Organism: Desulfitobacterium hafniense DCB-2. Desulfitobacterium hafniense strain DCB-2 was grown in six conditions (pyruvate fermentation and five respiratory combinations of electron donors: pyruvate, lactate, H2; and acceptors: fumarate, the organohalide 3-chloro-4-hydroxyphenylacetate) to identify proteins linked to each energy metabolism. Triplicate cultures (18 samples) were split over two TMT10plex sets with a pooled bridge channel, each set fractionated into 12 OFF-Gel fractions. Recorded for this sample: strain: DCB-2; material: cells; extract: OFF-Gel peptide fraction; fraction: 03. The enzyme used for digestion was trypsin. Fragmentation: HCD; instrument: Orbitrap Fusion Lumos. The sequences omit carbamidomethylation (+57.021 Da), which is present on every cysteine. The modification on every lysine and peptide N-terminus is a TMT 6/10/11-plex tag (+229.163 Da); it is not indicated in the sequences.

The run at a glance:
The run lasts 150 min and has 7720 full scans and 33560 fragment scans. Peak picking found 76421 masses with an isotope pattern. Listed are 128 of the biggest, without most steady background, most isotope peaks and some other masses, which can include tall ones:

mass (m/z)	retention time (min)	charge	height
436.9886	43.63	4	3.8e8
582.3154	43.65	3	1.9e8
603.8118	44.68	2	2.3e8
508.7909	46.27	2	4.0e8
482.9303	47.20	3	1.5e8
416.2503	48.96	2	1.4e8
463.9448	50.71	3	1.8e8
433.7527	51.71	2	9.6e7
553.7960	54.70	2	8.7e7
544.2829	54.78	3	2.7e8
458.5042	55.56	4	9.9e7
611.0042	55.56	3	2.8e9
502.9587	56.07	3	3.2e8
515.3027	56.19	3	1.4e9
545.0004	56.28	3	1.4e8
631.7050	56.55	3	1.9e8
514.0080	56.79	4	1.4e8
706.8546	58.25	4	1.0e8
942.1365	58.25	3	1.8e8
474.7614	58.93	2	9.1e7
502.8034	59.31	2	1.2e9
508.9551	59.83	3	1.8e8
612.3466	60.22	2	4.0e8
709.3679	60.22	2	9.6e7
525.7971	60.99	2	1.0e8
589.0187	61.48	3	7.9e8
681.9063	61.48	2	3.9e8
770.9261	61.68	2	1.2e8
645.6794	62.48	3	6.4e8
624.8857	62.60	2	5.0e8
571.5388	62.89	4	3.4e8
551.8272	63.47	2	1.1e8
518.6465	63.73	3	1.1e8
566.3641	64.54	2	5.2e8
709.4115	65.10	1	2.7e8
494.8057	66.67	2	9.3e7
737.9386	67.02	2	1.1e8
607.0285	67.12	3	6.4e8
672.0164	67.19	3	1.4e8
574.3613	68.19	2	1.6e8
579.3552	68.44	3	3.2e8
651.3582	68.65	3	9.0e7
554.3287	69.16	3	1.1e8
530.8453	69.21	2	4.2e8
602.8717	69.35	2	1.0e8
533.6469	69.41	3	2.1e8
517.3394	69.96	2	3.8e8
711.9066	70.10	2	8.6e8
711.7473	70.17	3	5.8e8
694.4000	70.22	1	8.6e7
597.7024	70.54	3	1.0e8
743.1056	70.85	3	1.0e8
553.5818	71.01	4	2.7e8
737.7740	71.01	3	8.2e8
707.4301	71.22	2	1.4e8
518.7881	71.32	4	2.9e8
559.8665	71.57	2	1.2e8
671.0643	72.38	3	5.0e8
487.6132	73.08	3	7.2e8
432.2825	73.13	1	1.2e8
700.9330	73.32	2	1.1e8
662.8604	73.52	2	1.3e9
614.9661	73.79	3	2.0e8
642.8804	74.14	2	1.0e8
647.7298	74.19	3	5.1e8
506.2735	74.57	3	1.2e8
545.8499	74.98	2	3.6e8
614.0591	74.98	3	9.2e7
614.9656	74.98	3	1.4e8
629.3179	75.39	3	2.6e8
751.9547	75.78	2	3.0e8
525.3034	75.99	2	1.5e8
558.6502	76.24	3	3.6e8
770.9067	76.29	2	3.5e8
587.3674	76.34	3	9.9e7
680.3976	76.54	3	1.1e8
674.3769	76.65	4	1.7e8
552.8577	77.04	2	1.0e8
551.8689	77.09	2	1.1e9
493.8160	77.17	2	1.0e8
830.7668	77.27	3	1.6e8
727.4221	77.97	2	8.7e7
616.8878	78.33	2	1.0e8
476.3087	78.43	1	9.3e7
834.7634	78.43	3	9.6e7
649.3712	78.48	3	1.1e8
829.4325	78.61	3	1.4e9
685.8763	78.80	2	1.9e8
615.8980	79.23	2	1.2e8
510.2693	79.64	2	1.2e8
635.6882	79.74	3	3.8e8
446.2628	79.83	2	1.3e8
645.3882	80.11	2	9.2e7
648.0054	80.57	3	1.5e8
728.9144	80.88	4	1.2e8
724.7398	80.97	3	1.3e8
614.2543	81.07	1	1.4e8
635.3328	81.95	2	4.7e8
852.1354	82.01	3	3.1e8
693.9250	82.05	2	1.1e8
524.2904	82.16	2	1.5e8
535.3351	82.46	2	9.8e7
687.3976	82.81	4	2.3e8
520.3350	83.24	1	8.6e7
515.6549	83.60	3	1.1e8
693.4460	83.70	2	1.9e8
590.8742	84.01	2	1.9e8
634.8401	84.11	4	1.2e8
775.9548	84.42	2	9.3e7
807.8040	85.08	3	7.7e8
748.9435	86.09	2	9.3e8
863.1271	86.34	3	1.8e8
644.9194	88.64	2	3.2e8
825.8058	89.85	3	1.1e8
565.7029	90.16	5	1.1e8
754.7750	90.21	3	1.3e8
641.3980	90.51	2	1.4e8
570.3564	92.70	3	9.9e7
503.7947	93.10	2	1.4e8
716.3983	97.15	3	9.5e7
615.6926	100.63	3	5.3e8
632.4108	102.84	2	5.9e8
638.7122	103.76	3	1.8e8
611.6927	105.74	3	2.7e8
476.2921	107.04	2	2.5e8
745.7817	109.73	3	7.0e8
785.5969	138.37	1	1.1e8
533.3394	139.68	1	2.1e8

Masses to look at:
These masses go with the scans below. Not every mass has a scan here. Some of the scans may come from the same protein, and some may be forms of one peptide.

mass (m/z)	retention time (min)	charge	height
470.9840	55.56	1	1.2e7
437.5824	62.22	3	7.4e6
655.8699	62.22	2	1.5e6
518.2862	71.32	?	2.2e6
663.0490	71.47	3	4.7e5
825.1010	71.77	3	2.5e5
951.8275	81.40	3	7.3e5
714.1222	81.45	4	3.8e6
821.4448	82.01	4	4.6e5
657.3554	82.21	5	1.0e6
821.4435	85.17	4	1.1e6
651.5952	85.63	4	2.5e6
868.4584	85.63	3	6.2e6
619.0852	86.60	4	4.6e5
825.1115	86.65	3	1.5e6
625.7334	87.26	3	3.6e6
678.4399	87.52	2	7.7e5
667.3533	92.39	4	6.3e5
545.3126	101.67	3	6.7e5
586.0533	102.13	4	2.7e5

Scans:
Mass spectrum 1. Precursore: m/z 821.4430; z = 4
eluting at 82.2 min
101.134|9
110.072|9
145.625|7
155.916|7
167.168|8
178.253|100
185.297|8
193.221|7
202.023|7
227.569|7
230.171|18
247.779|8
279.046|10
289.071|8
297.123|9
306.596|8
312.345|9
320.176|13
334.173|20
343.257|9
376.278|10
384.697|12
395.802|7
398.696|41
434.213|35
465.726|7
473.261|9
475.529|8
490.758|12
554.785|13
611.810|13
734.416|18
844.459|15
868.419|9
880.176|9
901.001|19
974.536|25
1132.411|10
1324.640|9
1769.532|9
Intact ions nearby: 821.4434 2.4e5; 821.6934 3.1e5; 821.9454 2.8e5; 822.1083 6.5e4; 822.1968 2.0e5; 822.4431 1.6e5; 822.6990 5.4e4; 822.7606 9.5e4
Fragment matches: y1 at 376.278 | y11++ at 844.459 | y12++ at 901.001 | y13++ at 974.536 | b2 at 473.261 | b4++ at 334.173 | b5++ at 398.696 | b6++ at 434.213 | b7++ at 490.758 | b8++ at 554.785 | b9++ at 611.810 | H immonium at 110.072 | intact tag at 230.171
Best candidate: NEGHQ[Deamidated]AIQNIFISTADNEKEHAK [confident, 98%]
Protein: Rubrerythrin (Dhaf_0382, B8G1S6)

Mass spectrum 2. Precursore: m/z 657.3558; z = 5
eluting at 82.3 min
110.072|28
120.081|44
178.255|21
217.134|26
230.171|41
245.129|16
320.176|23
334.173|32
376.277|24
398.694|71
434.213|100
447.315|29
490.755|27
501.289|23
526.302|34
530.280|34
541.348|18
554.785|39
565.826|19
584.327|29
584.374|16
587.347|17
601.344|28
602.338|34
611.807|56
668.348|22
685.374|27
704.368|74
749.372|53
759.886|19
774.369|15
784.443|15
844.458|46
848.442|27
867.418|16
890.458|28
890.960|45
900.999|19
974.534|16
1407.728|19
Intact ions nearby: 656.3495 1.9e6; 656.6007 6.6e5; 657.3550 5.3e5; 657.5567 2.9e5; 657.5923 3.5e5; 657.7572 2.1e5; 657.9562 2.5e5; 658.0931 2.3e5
The same neutral mass as scan 1, at another charge and at about the same time. Shared peaks include scan 1's b6++, b7++, b8++, b9++, y1, y11++, y12++ and y13++.
Fragment matches: y1 at 376.277 | y2 at 447.315 | y3 at 584.374 | y11++ at 844.458 | y12++ at 900.999 | y13++ at 974.534 | b3 at 530.280 | b4++ at 334.173 | b5++ at 398.694 | b6 at 867.418 | b6++ at 434.213 | b7++ at 490.755 | b8++ at 554.785 | b9++ at 611.807 | b10++ at 668.348 | H immonium at 110.072 | F immonium at 120.081 | intact tag at 230.171
Best candidate: NEGHQ[Deamidated]AIQNIFISTADNEKEHAK [confident, 98%]
Protein: Rubrerythrin (Dhaf_0382, B8G1S6)

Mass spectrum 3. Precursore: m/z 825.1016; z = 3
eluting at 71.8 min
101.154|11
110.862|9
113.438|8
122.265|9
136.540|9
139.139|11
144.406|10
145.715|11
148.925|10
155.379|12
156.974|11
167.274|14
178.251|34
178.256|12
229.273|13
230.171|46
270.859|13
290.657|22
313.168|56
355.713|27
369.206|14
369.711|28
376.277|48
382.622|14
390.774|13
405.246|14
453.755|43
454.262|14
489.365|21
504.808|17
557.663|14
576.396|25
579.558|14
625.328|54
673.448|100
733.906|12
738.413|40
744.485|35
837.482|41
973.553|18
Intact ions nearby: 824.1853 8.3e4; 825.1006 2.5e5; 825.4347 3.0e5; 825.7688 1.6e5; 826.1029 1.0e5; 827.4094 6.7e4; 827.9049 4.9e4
Fragment matches: y1 at 376.277 | y2 at 489.365 | y3 at 576.396 | y4 at 673.448 | y5 at 744.485 | y7 at 973.553 | b2 at 454.262 | b4 at 625.328 | b4++ at 313.168 | b5 at 738.413 | b5++ at 369.711 | b6 at 837.482 | b7-H2O++ at 453.755 | intact tag at 230.171
Best candidate: SHGNIVSM[Oxidation]TGDGVNDAPSLK [confident, 99%]
Protein: P-type Ca(2+) transporter (Dhaf_2380, B8FTH5)

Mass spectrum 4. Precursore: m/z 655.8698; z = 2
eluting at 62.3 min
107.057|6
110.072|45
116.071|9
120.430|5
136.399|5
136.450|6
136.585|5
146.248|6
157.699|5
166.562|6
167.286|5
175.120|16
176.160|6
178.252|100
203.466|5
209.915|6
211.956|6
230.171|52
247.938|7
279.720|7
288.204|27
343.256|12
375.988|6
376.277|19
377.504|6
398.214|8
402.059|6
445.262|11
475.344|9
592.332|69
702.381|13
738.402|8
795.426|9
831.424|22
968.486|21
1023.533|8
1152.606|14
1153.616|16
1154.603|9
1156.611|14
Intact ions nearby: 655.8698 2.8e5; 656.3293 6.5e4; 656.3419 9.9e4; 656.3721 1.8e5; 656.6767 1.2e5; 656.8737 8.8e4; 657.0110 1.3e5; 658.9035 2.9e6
Fragment matches: y1 at 175.120 | y2 at 288.204 | y6 at 702.381 | y7 at 831.424 | y8 at 968.486 | b1 at 343.256 | b4 at 738.402 | b5 at 795.426 | b5++ at 398.214 | b7 at 1023.533 | H immonium at 110.072 | intact tag at 230.171
Best candidate: IHEEGVELR [confident, 99%]
Protein: Ferredoxin (Dhaf_4322, B8FUQ7)

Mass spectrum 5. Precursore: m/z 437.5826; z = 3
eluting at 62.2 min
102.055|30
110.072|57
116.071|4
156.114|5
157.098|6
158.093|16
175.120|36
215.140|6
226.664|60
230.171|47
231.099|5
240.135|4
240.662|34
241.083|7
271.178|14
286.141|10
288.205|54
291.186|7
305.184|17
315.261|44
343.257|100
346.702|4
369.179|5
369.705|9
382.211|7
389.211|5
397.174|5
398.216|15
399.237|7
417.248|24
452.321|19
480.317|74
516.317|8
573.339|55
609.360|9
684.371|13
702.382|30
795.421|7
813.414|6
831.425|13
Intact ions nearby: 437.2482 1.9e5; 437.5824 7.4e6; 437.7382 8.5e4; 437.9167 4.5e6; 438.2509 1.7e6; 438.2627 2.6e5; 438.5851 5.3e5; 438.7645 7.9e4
Same neutral mass as scan 4, at another charge and at about the same time. Shared peaks include scan 4's b1, b5, b5++, y1, y2, y6 and y7.
Fragment matches: y1 at 175.120 | y2 at 288.205 | y3 at 417.248 | y4 at 516.317 | y5 at 573.339 | y6 at 702.382 | y7 at 831.425 | b1 at 343.257 | b2 at 480.317 | b2++ at 240.662 | b3 at 609.360 | b3++ at 305.184 | b4++ at 369.705 | b5 at 795.421 | b5++ at 398.216 | y1-NH3 at 158.093 | y2-NH3 at 271.178 | y3-H2O at 399.237 | y6-H2O at 684.371 | y7-H2O at 813.414 | b5-H2O++ at 389.211 | a1 at 315.261 | a2 at 452.321 | internal GV at 157.098 | internal EGV at 286.141 | E immonium at 102.055 | H immonium at 110.072 | intact tag at 230.171
Best candidate: IHEEGVELR [confident, 99%]
Protein: Ferredoxin (Dhaf_4322, B8FUQ7)

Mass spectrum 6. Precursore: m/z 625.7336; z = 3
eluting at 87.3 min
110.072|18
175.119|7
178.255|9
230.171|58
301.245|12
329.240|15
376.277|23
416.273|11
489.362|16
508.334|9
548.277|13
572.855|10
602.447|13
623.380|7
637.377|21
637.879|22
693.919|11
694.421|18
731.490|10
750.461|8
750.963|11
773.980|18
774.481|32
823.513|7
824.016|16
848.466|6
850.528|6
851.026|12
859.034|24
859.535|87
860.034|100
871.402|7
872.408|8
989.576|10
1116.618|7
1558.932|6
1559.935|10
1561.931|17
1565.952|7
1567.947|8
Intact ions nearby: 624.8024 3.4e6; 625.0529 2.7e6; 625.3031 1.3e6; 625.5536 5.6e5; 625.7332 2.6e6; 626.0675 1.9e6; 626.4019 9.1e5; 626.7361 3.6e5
Fragment matches: y1 at 376.277 | y2 at 489.362 | y3 at 602.447 | y4 at 731.490 | y6 at 989.576 | y9++ at 773.980 | b1 at 329.240 | b2 at 416.273 | b5++ at 508.334 | b6++ at 572.855 | b7++ at 637.377 | b8++ at 693.919 | b9++ at 750.461 | a1 at 301.245 | intact tag at 230.171 | b7++ iso1 at 637.879 | b8++ iso1 at 694.421 | b9++ iso1 at 750.963 | y9++ iso1 at 774.481
Best candidate: VSLKEEELLK [confident, 99%]
Protein: Carbamoyltransferase (Dhaf_3636, B8FQW6)

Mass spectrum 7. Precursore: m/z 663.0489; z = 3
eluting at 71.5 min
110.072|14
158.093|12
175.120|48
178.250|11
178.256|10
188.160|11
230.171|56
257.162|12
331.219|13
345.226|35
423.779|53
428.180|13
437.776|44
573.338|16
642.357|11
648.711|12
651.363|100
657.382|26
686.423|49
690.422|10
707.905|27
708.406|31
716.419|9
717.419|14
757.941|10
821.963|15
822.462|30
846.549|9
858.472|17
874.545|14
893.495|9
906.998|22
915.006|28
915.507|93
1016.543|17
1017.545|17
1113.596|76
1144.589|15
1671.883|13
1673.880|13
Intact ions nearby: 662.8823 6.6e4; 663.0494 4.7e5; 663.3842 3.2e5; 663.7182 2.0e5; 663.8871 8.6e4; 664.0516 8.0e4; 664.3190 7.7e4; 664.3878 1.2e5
Fragment matches: y1 at 175.120 | y3 at 345.226 | y5 at 573.338 | y6 at 686.423 | y8 at 858.472 | y10 at 1016.543 | y11 at 1113.596 | b1 at 331.219 | b4 at 874.545 | b4++ at 437.776 | b9++ at 651.363 | b10++ at 707.905 | b12++ at 821.963 | y1-NH3 at 158.093 | y2-NH3 at 257.162 | b9-H2O++ at 642.357 | a4 at 846.549 | internal PGTGD at 428.180 | intact tag at 230.171 | b10++ iso1 at 708.406 | y10 iso1 at 1017.545
Best candidate: TKGEPGTGDIVQ[Deamidated]AVR [confident, 98%]
Protein: Pyridoxal 5'-phosphate synthase subunit PdxS (pdxS, B8FZR3)

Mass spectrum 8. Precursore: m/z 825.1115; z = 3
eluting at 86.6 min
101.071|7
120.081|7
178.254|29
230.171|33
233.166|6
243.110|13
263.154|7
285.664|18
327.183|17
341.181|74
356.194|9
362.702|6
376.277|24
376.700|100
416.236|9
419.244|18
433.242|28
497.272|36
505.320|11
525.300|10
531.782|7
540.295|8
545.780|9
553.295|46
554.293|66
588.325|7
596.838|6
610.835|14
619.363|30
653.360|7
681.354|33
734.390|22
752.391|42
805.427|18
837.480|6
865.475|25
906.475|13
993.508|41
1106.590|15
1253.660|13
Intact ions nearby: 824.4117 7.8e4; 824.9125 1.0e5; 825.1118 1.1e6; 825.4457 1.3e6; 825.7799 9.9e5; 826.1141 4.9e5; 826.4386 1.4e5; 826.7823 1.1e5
Fragment matches: y1 at 376.277 | y2 at 505.320 | y3 at 619.363 | y4 at 734.390 | y5 at 805.427 | y6 at 906.475 | y7 at 993.508 | y8 at 1106.590 | y9 at 1253.660 | b2 at 416.236 | b3 at 553.295 | b4 at 681.354 | b4++ at 341.181 | b5 at 752.391 | b5++ at 376.700 | b6 at 865.475 | b6++ at 433.242 | b7++ at 497.272 | b8++ at 554.293 | b9++ at 610.835 | b8-NH3++ at 545.780 | a3 at 525.300 | a4 at 653.360 | a6 at 837.480 | internal QN at 243.110 | internal IQN at 356.194 | Q immonium at 101.071 | F immonium at 120.081 | intact tag at 230.171
Best candidate: EGHQAIQNIFISTADNEK [confident, 99%]
Protein: Rubrerythrin (Dhaf_0382, B8G1S6)

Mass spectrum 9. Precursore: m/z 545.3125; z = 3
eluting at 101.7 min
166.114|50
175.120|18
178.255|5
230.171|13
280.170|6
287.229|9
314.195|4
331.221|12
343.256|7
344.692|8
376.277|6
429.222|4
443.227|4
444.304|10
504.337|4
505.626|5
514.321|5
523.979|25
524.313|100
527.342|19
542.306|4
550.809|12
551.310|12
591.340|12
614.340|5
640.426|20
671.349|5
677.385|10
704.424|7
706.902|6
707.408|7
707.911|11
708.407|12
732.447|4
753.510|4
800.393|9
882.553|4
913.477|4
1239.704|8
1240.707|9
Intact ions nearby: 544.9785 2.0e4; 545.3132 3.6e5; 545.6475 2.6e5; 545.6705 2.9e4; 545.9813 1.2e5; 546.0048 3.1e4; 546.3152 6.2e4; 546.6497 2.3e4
Fragment matches: y1 at 175.120 | y2 at 331.221 | y2++ at 166.114 | y4++ at 280.170 | y5++ at 344.692 | b1 at 343.256 | b2 at 444.304 | b3 at 591.340 | b4 at 704.424 | y2-NH3 at 314.195 | y3-NH3 at 429.222 | y4-NH3 at 542.306 | y5-NH3 at 671.349 | y6-NH3 at 800.393 | y7-NH3 at 913.477 | b3-CH4SO at 527.342 | b4-CH4SO at 640.426 | b5-CH4SO at 753.510 | b6-CH4SO at 882.553 | b9-CH4SO at 1239.704 | parent-CH4SO+++ at 523.979 | intact tag at 230.171 | b9-CH4SO iso1 at 1240.707
Best candidate: ITM[Oxidation]IIEEIDRR [confident, 99%]
Protein: Alpha-1,4 glucan phosphorylase (Dhaf_3199, B8G1G6)

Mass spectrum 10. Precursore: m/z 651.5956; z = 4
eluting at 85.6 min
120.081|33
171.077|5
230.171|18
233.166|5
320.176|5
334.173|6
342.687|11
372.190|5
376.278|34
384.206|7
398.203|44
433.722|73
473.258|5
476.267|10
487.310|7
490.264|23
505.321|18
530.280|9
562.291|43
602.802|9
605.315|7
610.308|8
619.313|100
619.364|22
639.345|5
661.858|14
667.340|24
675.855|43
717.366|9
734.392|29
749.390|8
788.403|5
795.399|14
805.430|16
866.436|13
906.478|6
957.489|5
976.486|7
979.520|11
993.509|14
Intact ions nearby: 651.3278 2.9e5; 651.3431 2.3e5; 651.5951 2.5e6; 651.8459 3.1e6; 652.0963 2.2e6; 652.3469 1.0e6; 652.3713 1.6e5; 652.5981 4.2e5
Fragment matches: no assignments
Best candidate: no peptide assigned

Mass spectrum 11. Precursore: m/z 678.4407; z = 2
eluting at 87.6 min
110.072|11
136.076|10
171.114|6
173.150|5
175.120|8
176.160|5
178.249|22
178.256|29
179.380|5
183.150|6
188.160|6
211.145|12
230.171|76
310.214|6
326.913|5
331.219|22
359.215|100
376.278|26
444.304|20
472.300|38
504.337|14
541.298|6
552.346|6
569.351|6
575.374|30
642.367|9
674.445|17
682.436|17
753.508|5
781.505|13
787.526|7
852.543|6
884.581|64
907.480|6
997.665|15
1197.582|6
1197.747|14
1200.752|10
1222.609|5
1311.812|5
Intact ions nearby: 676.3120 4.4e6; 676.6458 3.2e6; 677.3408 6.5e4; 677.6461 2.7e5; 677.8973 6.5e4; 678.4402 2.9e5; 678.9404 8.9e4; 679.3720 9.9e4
Fragment matches: y1 at 376.278 | y2 at 504.337 | y3 at 575.374 | y4 at 674.445 | y5 at 787.526 | y6 at 884.581 | y7 at 997.665 | b1 at 359.215 | b2 at 472.300 | b3 at 569.351 | b4 at 682.436 | b5 at 781.505 | b6 at 852.543 | a1 at 331.219 | a2 at 444.304 | a5 at 753.508 | internal VA at 171.114 | internal IP-CO at 183.150 | internal IP at 211.145 | internal PLV at 310.214 | intact tag at 230.171
Best candidate: EIPLVAQK [confident, 99%]
Protein: 6,7-dimethyl-8-ribityllumazine synthase (ribH, B8FXB6)

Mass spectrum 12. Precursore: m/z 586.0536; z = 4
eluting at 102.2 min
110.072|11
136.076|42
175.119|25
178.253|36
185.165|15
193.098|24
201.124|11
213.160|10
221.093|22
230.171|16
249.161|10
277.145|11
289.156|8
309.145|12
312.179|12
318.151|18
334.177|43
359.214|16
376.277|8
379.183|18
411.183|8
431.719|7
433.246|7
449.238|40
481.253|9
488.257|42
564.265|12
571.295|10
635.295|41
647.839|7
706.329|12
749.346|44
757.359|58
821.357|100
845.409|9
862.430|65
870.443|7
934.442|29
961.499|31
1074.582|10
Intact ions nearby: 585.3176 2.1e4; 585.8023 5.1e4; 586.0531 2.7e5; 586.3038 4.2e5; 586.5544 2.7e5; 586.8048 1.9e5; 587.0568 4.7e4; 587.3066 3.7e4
Fragment matches: y1 at 175.119 | y2 at 312.179 | y3 at 449.238 | y4 at 564.265 | y6 at 749.346 | y7 at 862.430 | y7++ at 431.719 | y8 at 961.499 | y8++ at 481.253 | y9 at 1074.582 | y11++ at 647.839 | b1 at 359.214 | b2 at 488.257 | b3 at 635.295 | b4 at 706.329 | b5 at 821.357 | b6 at 934.442 | y7-NH3 at 845.409 | b3-CH4SO at 571.295 | b5-CH4SO at 757.359 | b6-CH4SO at 870.443 | internal LV-CO at 185.165 | internal GY-CO at 193.098 | internal LV at 213.160 | internal GY at 221.093 | internal LGY at 334.177 | internal GYLV at 433.246 | H immonium at 110.072 | Y immonium at 136.076 | intact tag at 230.171
Best candidate: EEM[Oxidation]ADILGYLVLNADHHR [confident, 99%]
Protein: DUF4829 domain-containing protein (Dhaf_3079, B8G041)

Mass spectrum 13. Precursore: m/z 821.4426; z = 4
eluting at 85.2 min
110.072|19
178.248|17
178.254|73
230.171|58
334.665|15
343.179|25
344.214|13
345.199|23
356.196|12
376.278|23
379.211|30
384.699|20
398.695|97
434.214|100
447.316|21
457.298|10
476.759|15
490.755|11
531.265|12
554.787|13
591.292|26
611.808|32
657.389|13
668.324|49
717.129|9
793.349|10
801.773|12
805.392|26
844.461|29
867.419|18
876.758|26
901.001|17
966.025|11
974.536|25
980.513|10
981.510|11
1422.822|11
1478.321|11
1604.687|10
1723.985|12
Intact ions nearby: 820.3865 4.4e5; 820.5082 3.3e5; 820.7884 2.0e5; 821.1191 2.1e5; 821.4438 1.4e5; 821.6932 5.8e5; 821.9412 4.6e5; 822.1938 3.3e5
Same neutral mass as scan 2, in a different charge state, but 3 min later. A modification may sit on another residue here, which would move the fragments between the two sites. The peaks in common include scan 2's b7++, b8++, b9++, y1, y2, y11++, y12++ and y13++.
Fragment matches: y1 at 376.278 | y2 at 447.316 | y7++ at 657.389 | y11++ at 844.461 | y12++ at 901.001 | y13++ at 974.536 | b1 at 345.199 | b3 at 531.265 | b4 at 668.324 | b4++ at 334.665 | b5++ at 398.695 | b6 at 867.419 | b6++ at 434.214 | b7 at 980.513 | b7++ at 490.755 | b8++ at 554.787 | b9++ at 611.808 | y13-NH3++ at 966.025 | internal IQN at 356.196 | H immonium at 110.072 | intact tag at 230.171 | b7 iso1 at 981.510
Best candidate: N[Deamidated]EGHQAIQNIFISTADNEKEHAK [fairly confident, 95%]
Protein: Rubrerythrin (Dhaf_0382, B8G1S6)

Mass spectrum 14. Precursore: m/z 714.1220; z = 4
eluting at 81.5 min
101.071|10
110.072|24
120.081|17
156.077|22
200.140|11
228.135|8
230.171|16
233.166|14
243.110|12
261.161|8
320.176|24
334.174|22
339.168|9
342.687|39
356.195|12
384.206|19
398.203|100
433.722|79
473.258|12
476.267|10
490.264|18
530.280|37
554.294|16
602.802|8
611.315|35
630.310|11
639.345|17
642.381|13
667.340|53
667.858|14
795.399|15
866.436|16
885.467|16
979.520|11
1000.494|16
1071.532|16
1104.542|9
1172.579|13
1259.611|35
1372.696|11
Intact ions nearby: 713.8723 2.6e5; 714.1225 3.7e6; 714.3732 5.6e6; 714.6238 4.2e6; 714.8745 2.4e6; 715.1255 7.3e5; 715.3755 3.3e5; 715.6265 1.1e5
Fragment matches: y1 at 156.077 | y3 at 642.381 | y5 at 885.467 | y6 at 1000.494 | y7 at 1071.532 | y8 at 1172.579 | y9 at 1259.611 | y9++ at 630.310 | y10 at 1372.696 | b2 at 473.258 | b3 at 530.280 | b4 at 667.340 | b4++ at 334.174 | b5 at 795.399 | b5++ at 398.203 | b6 at 866.436 | b6++ at 433.722 | b7 at 979.520 | b7++ at 490.264 | b8++ at 554.294 | b9++ at 611.315 | b10++ at 667.858 | b9-NH3++ at 602.802 | a4 at 639.345 | internal NI-CO at 200.140 | internal NI at 228.135 | internal IF-CO at 233.166 | internal QN at 243.110 | internal IF at 261.161 | internal IQN at 356.195 | Q immonium at 101.071 | H immonium at 110.072 | F immonium at 120.081 | intact tag at 230.171
Best candidate: NEGHQAIQNIFISTADNEKEH [confident, 99%]
Protein: Rubrerythrin (Dhaf_0382, B8G1S6)

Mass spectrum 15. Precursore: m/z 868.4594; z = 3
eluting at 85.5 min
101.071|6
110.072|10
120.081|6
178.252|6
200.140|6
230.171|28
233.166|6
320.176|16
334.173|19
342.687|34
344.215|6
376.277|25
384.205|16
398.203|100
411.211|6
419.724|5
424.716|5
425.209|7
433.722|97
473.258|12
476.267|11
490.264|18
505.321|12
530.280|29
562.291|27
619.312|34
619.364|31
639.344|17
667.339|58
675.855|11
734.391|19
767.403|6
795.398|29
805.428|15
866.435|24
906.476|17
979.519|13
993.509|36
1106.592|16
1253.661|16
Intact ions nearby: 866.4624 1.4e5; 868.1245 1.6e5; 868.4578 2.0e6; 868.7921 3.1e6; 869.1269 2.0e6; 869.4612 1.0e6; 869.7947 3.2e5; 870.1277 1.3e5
Fragment matches: no assignments
Best candidate: no peptide assigned

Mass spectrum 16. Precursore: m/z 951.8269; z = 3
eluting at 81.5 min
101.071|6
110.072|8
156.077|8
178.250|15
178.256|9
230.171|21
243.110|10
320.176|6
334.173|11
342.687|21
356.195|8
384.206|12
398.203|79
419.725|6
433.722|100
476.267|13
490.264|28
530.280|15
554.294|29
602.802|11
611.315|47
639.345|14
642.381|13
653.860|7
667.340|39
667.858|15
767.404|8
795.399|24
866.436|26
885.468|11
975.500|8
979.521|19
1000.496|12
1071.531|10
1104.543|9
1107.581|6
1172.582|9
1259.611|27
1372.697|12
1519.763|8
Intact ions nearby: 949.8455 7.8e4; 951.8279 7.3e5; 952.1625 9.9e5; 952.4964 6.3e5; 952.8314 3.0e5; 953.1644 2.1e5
The same neutral mass as scan 14, in a different charge state and at about the same time. The peaks in common include that scan's y1, y3, y5, y6, y7, y8, y9 and y10.
Fragment matches: y1 at 156.077 | y3 at 642.381 | y5 at 885.468 | y6 at 1000.496 | y7 at 1071.531 | y8 at 1172.582 | y9 at 1259.611 | y10 at 1372.697 | y11 at 1519.763 | b3 at 530.280 | b4 at 667.340 | b4++ at 334.173 | b5 at 795.399 | b5++ at 398.203 | b6 at 866.436 | b6++ at 433.722 | b7 at 979.521 | b7++ at 490.264 | b8 at 1107.581 | b8++ at 554.294 | b9++ at 611.315 | b10++ at 667.858 | b9-NH3++ at 602.802 | a4 at 639.345 | a5 at 767.404 | internal QN at 243.110 | internal IQN at 356.195 | Q immonium at 101.071 | H immonium at 110.072 | intact tag at 230.171
Best candidate: NEGHQAIQNIFISTADNEKEH [confident, 99%]
Protein: Rubrerythrin (Dhaf_0382, B8G1S6)

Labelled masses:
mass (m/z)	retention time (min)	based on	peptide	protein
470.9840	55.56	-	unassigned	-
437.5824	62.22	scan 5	IHEEGVELR	Ferredoxin (B8FUQ7)
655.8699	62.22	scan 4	IHEEGVELR	Ferredoxin (B8FUQ7)
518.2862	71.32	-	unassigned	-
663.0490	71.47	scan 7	TKGEPGTGDIVQ[Deamidated]AVR	pdxS
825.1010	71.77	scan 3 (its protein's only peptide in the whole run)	SHGNIVSM[Oxidation]TGDGVNDAPSLK	P-type Ca(2+) transporter (B8FTH5) (rests on one peptide)
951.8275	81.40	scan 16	NEGHQAIQNIFISTADNEKEH	Rubrerythrin (B8G1S6)
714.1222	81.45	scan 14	NEGHQAIQNIFISTADNEKEH	Rubrerythrin (B8G1S6)
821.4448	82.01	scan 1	NEGHQ[Deamidated]AIQNIFISTADNEKEHAK	Rubrerythrin (B8G1S6)
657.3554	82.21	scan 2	NEGHQ[Deamidated]AIQNIFISTADNEKEHAK	Rubrerythrin (B8G1S6)
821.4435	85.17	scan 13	N[Deamidated]EGHQAIQNIFISTADNEKEHAK	Rubrerythrin (B8G1S6)
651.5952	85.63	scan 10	unassigned	-
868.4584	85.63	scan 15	unassigned	-
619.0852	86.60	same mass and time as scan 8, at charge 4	EGHQAIQNIFISTADNEK	Rubrerythrin (B8G1S6)
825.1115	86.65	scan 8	EGHQAIQNIFISTADNEK	Rubrerythrin (B8G1S6)
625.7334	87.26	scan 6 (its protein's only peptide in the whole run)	VSLKEEELLK	Carbamoyltransferase (B8FQW6) (rests on one peptide)
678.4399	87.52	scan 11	EIPLVAQK	ribH
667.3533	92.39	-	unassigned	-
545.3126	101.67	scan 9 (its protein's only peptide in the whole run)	ITM[Oxidation]IIEEIDRR	Alpha-1,4 glucan phosphorylase (B8G1G6) (rests on one peptide)
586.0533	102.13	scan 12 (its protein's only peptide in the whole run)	EEM[Oxidation]ADILGYLVLNADHHR	DUF4829 domain-containing protein (B8G041) (rests on one peptide)

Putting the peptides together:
- Scans 1, 2, 8, 13, 14 and 16: 3 peptides of Rubrerythrin (Dhaf_0382, B8G1S6). These scans cover residues 35-57 of its 194 residues.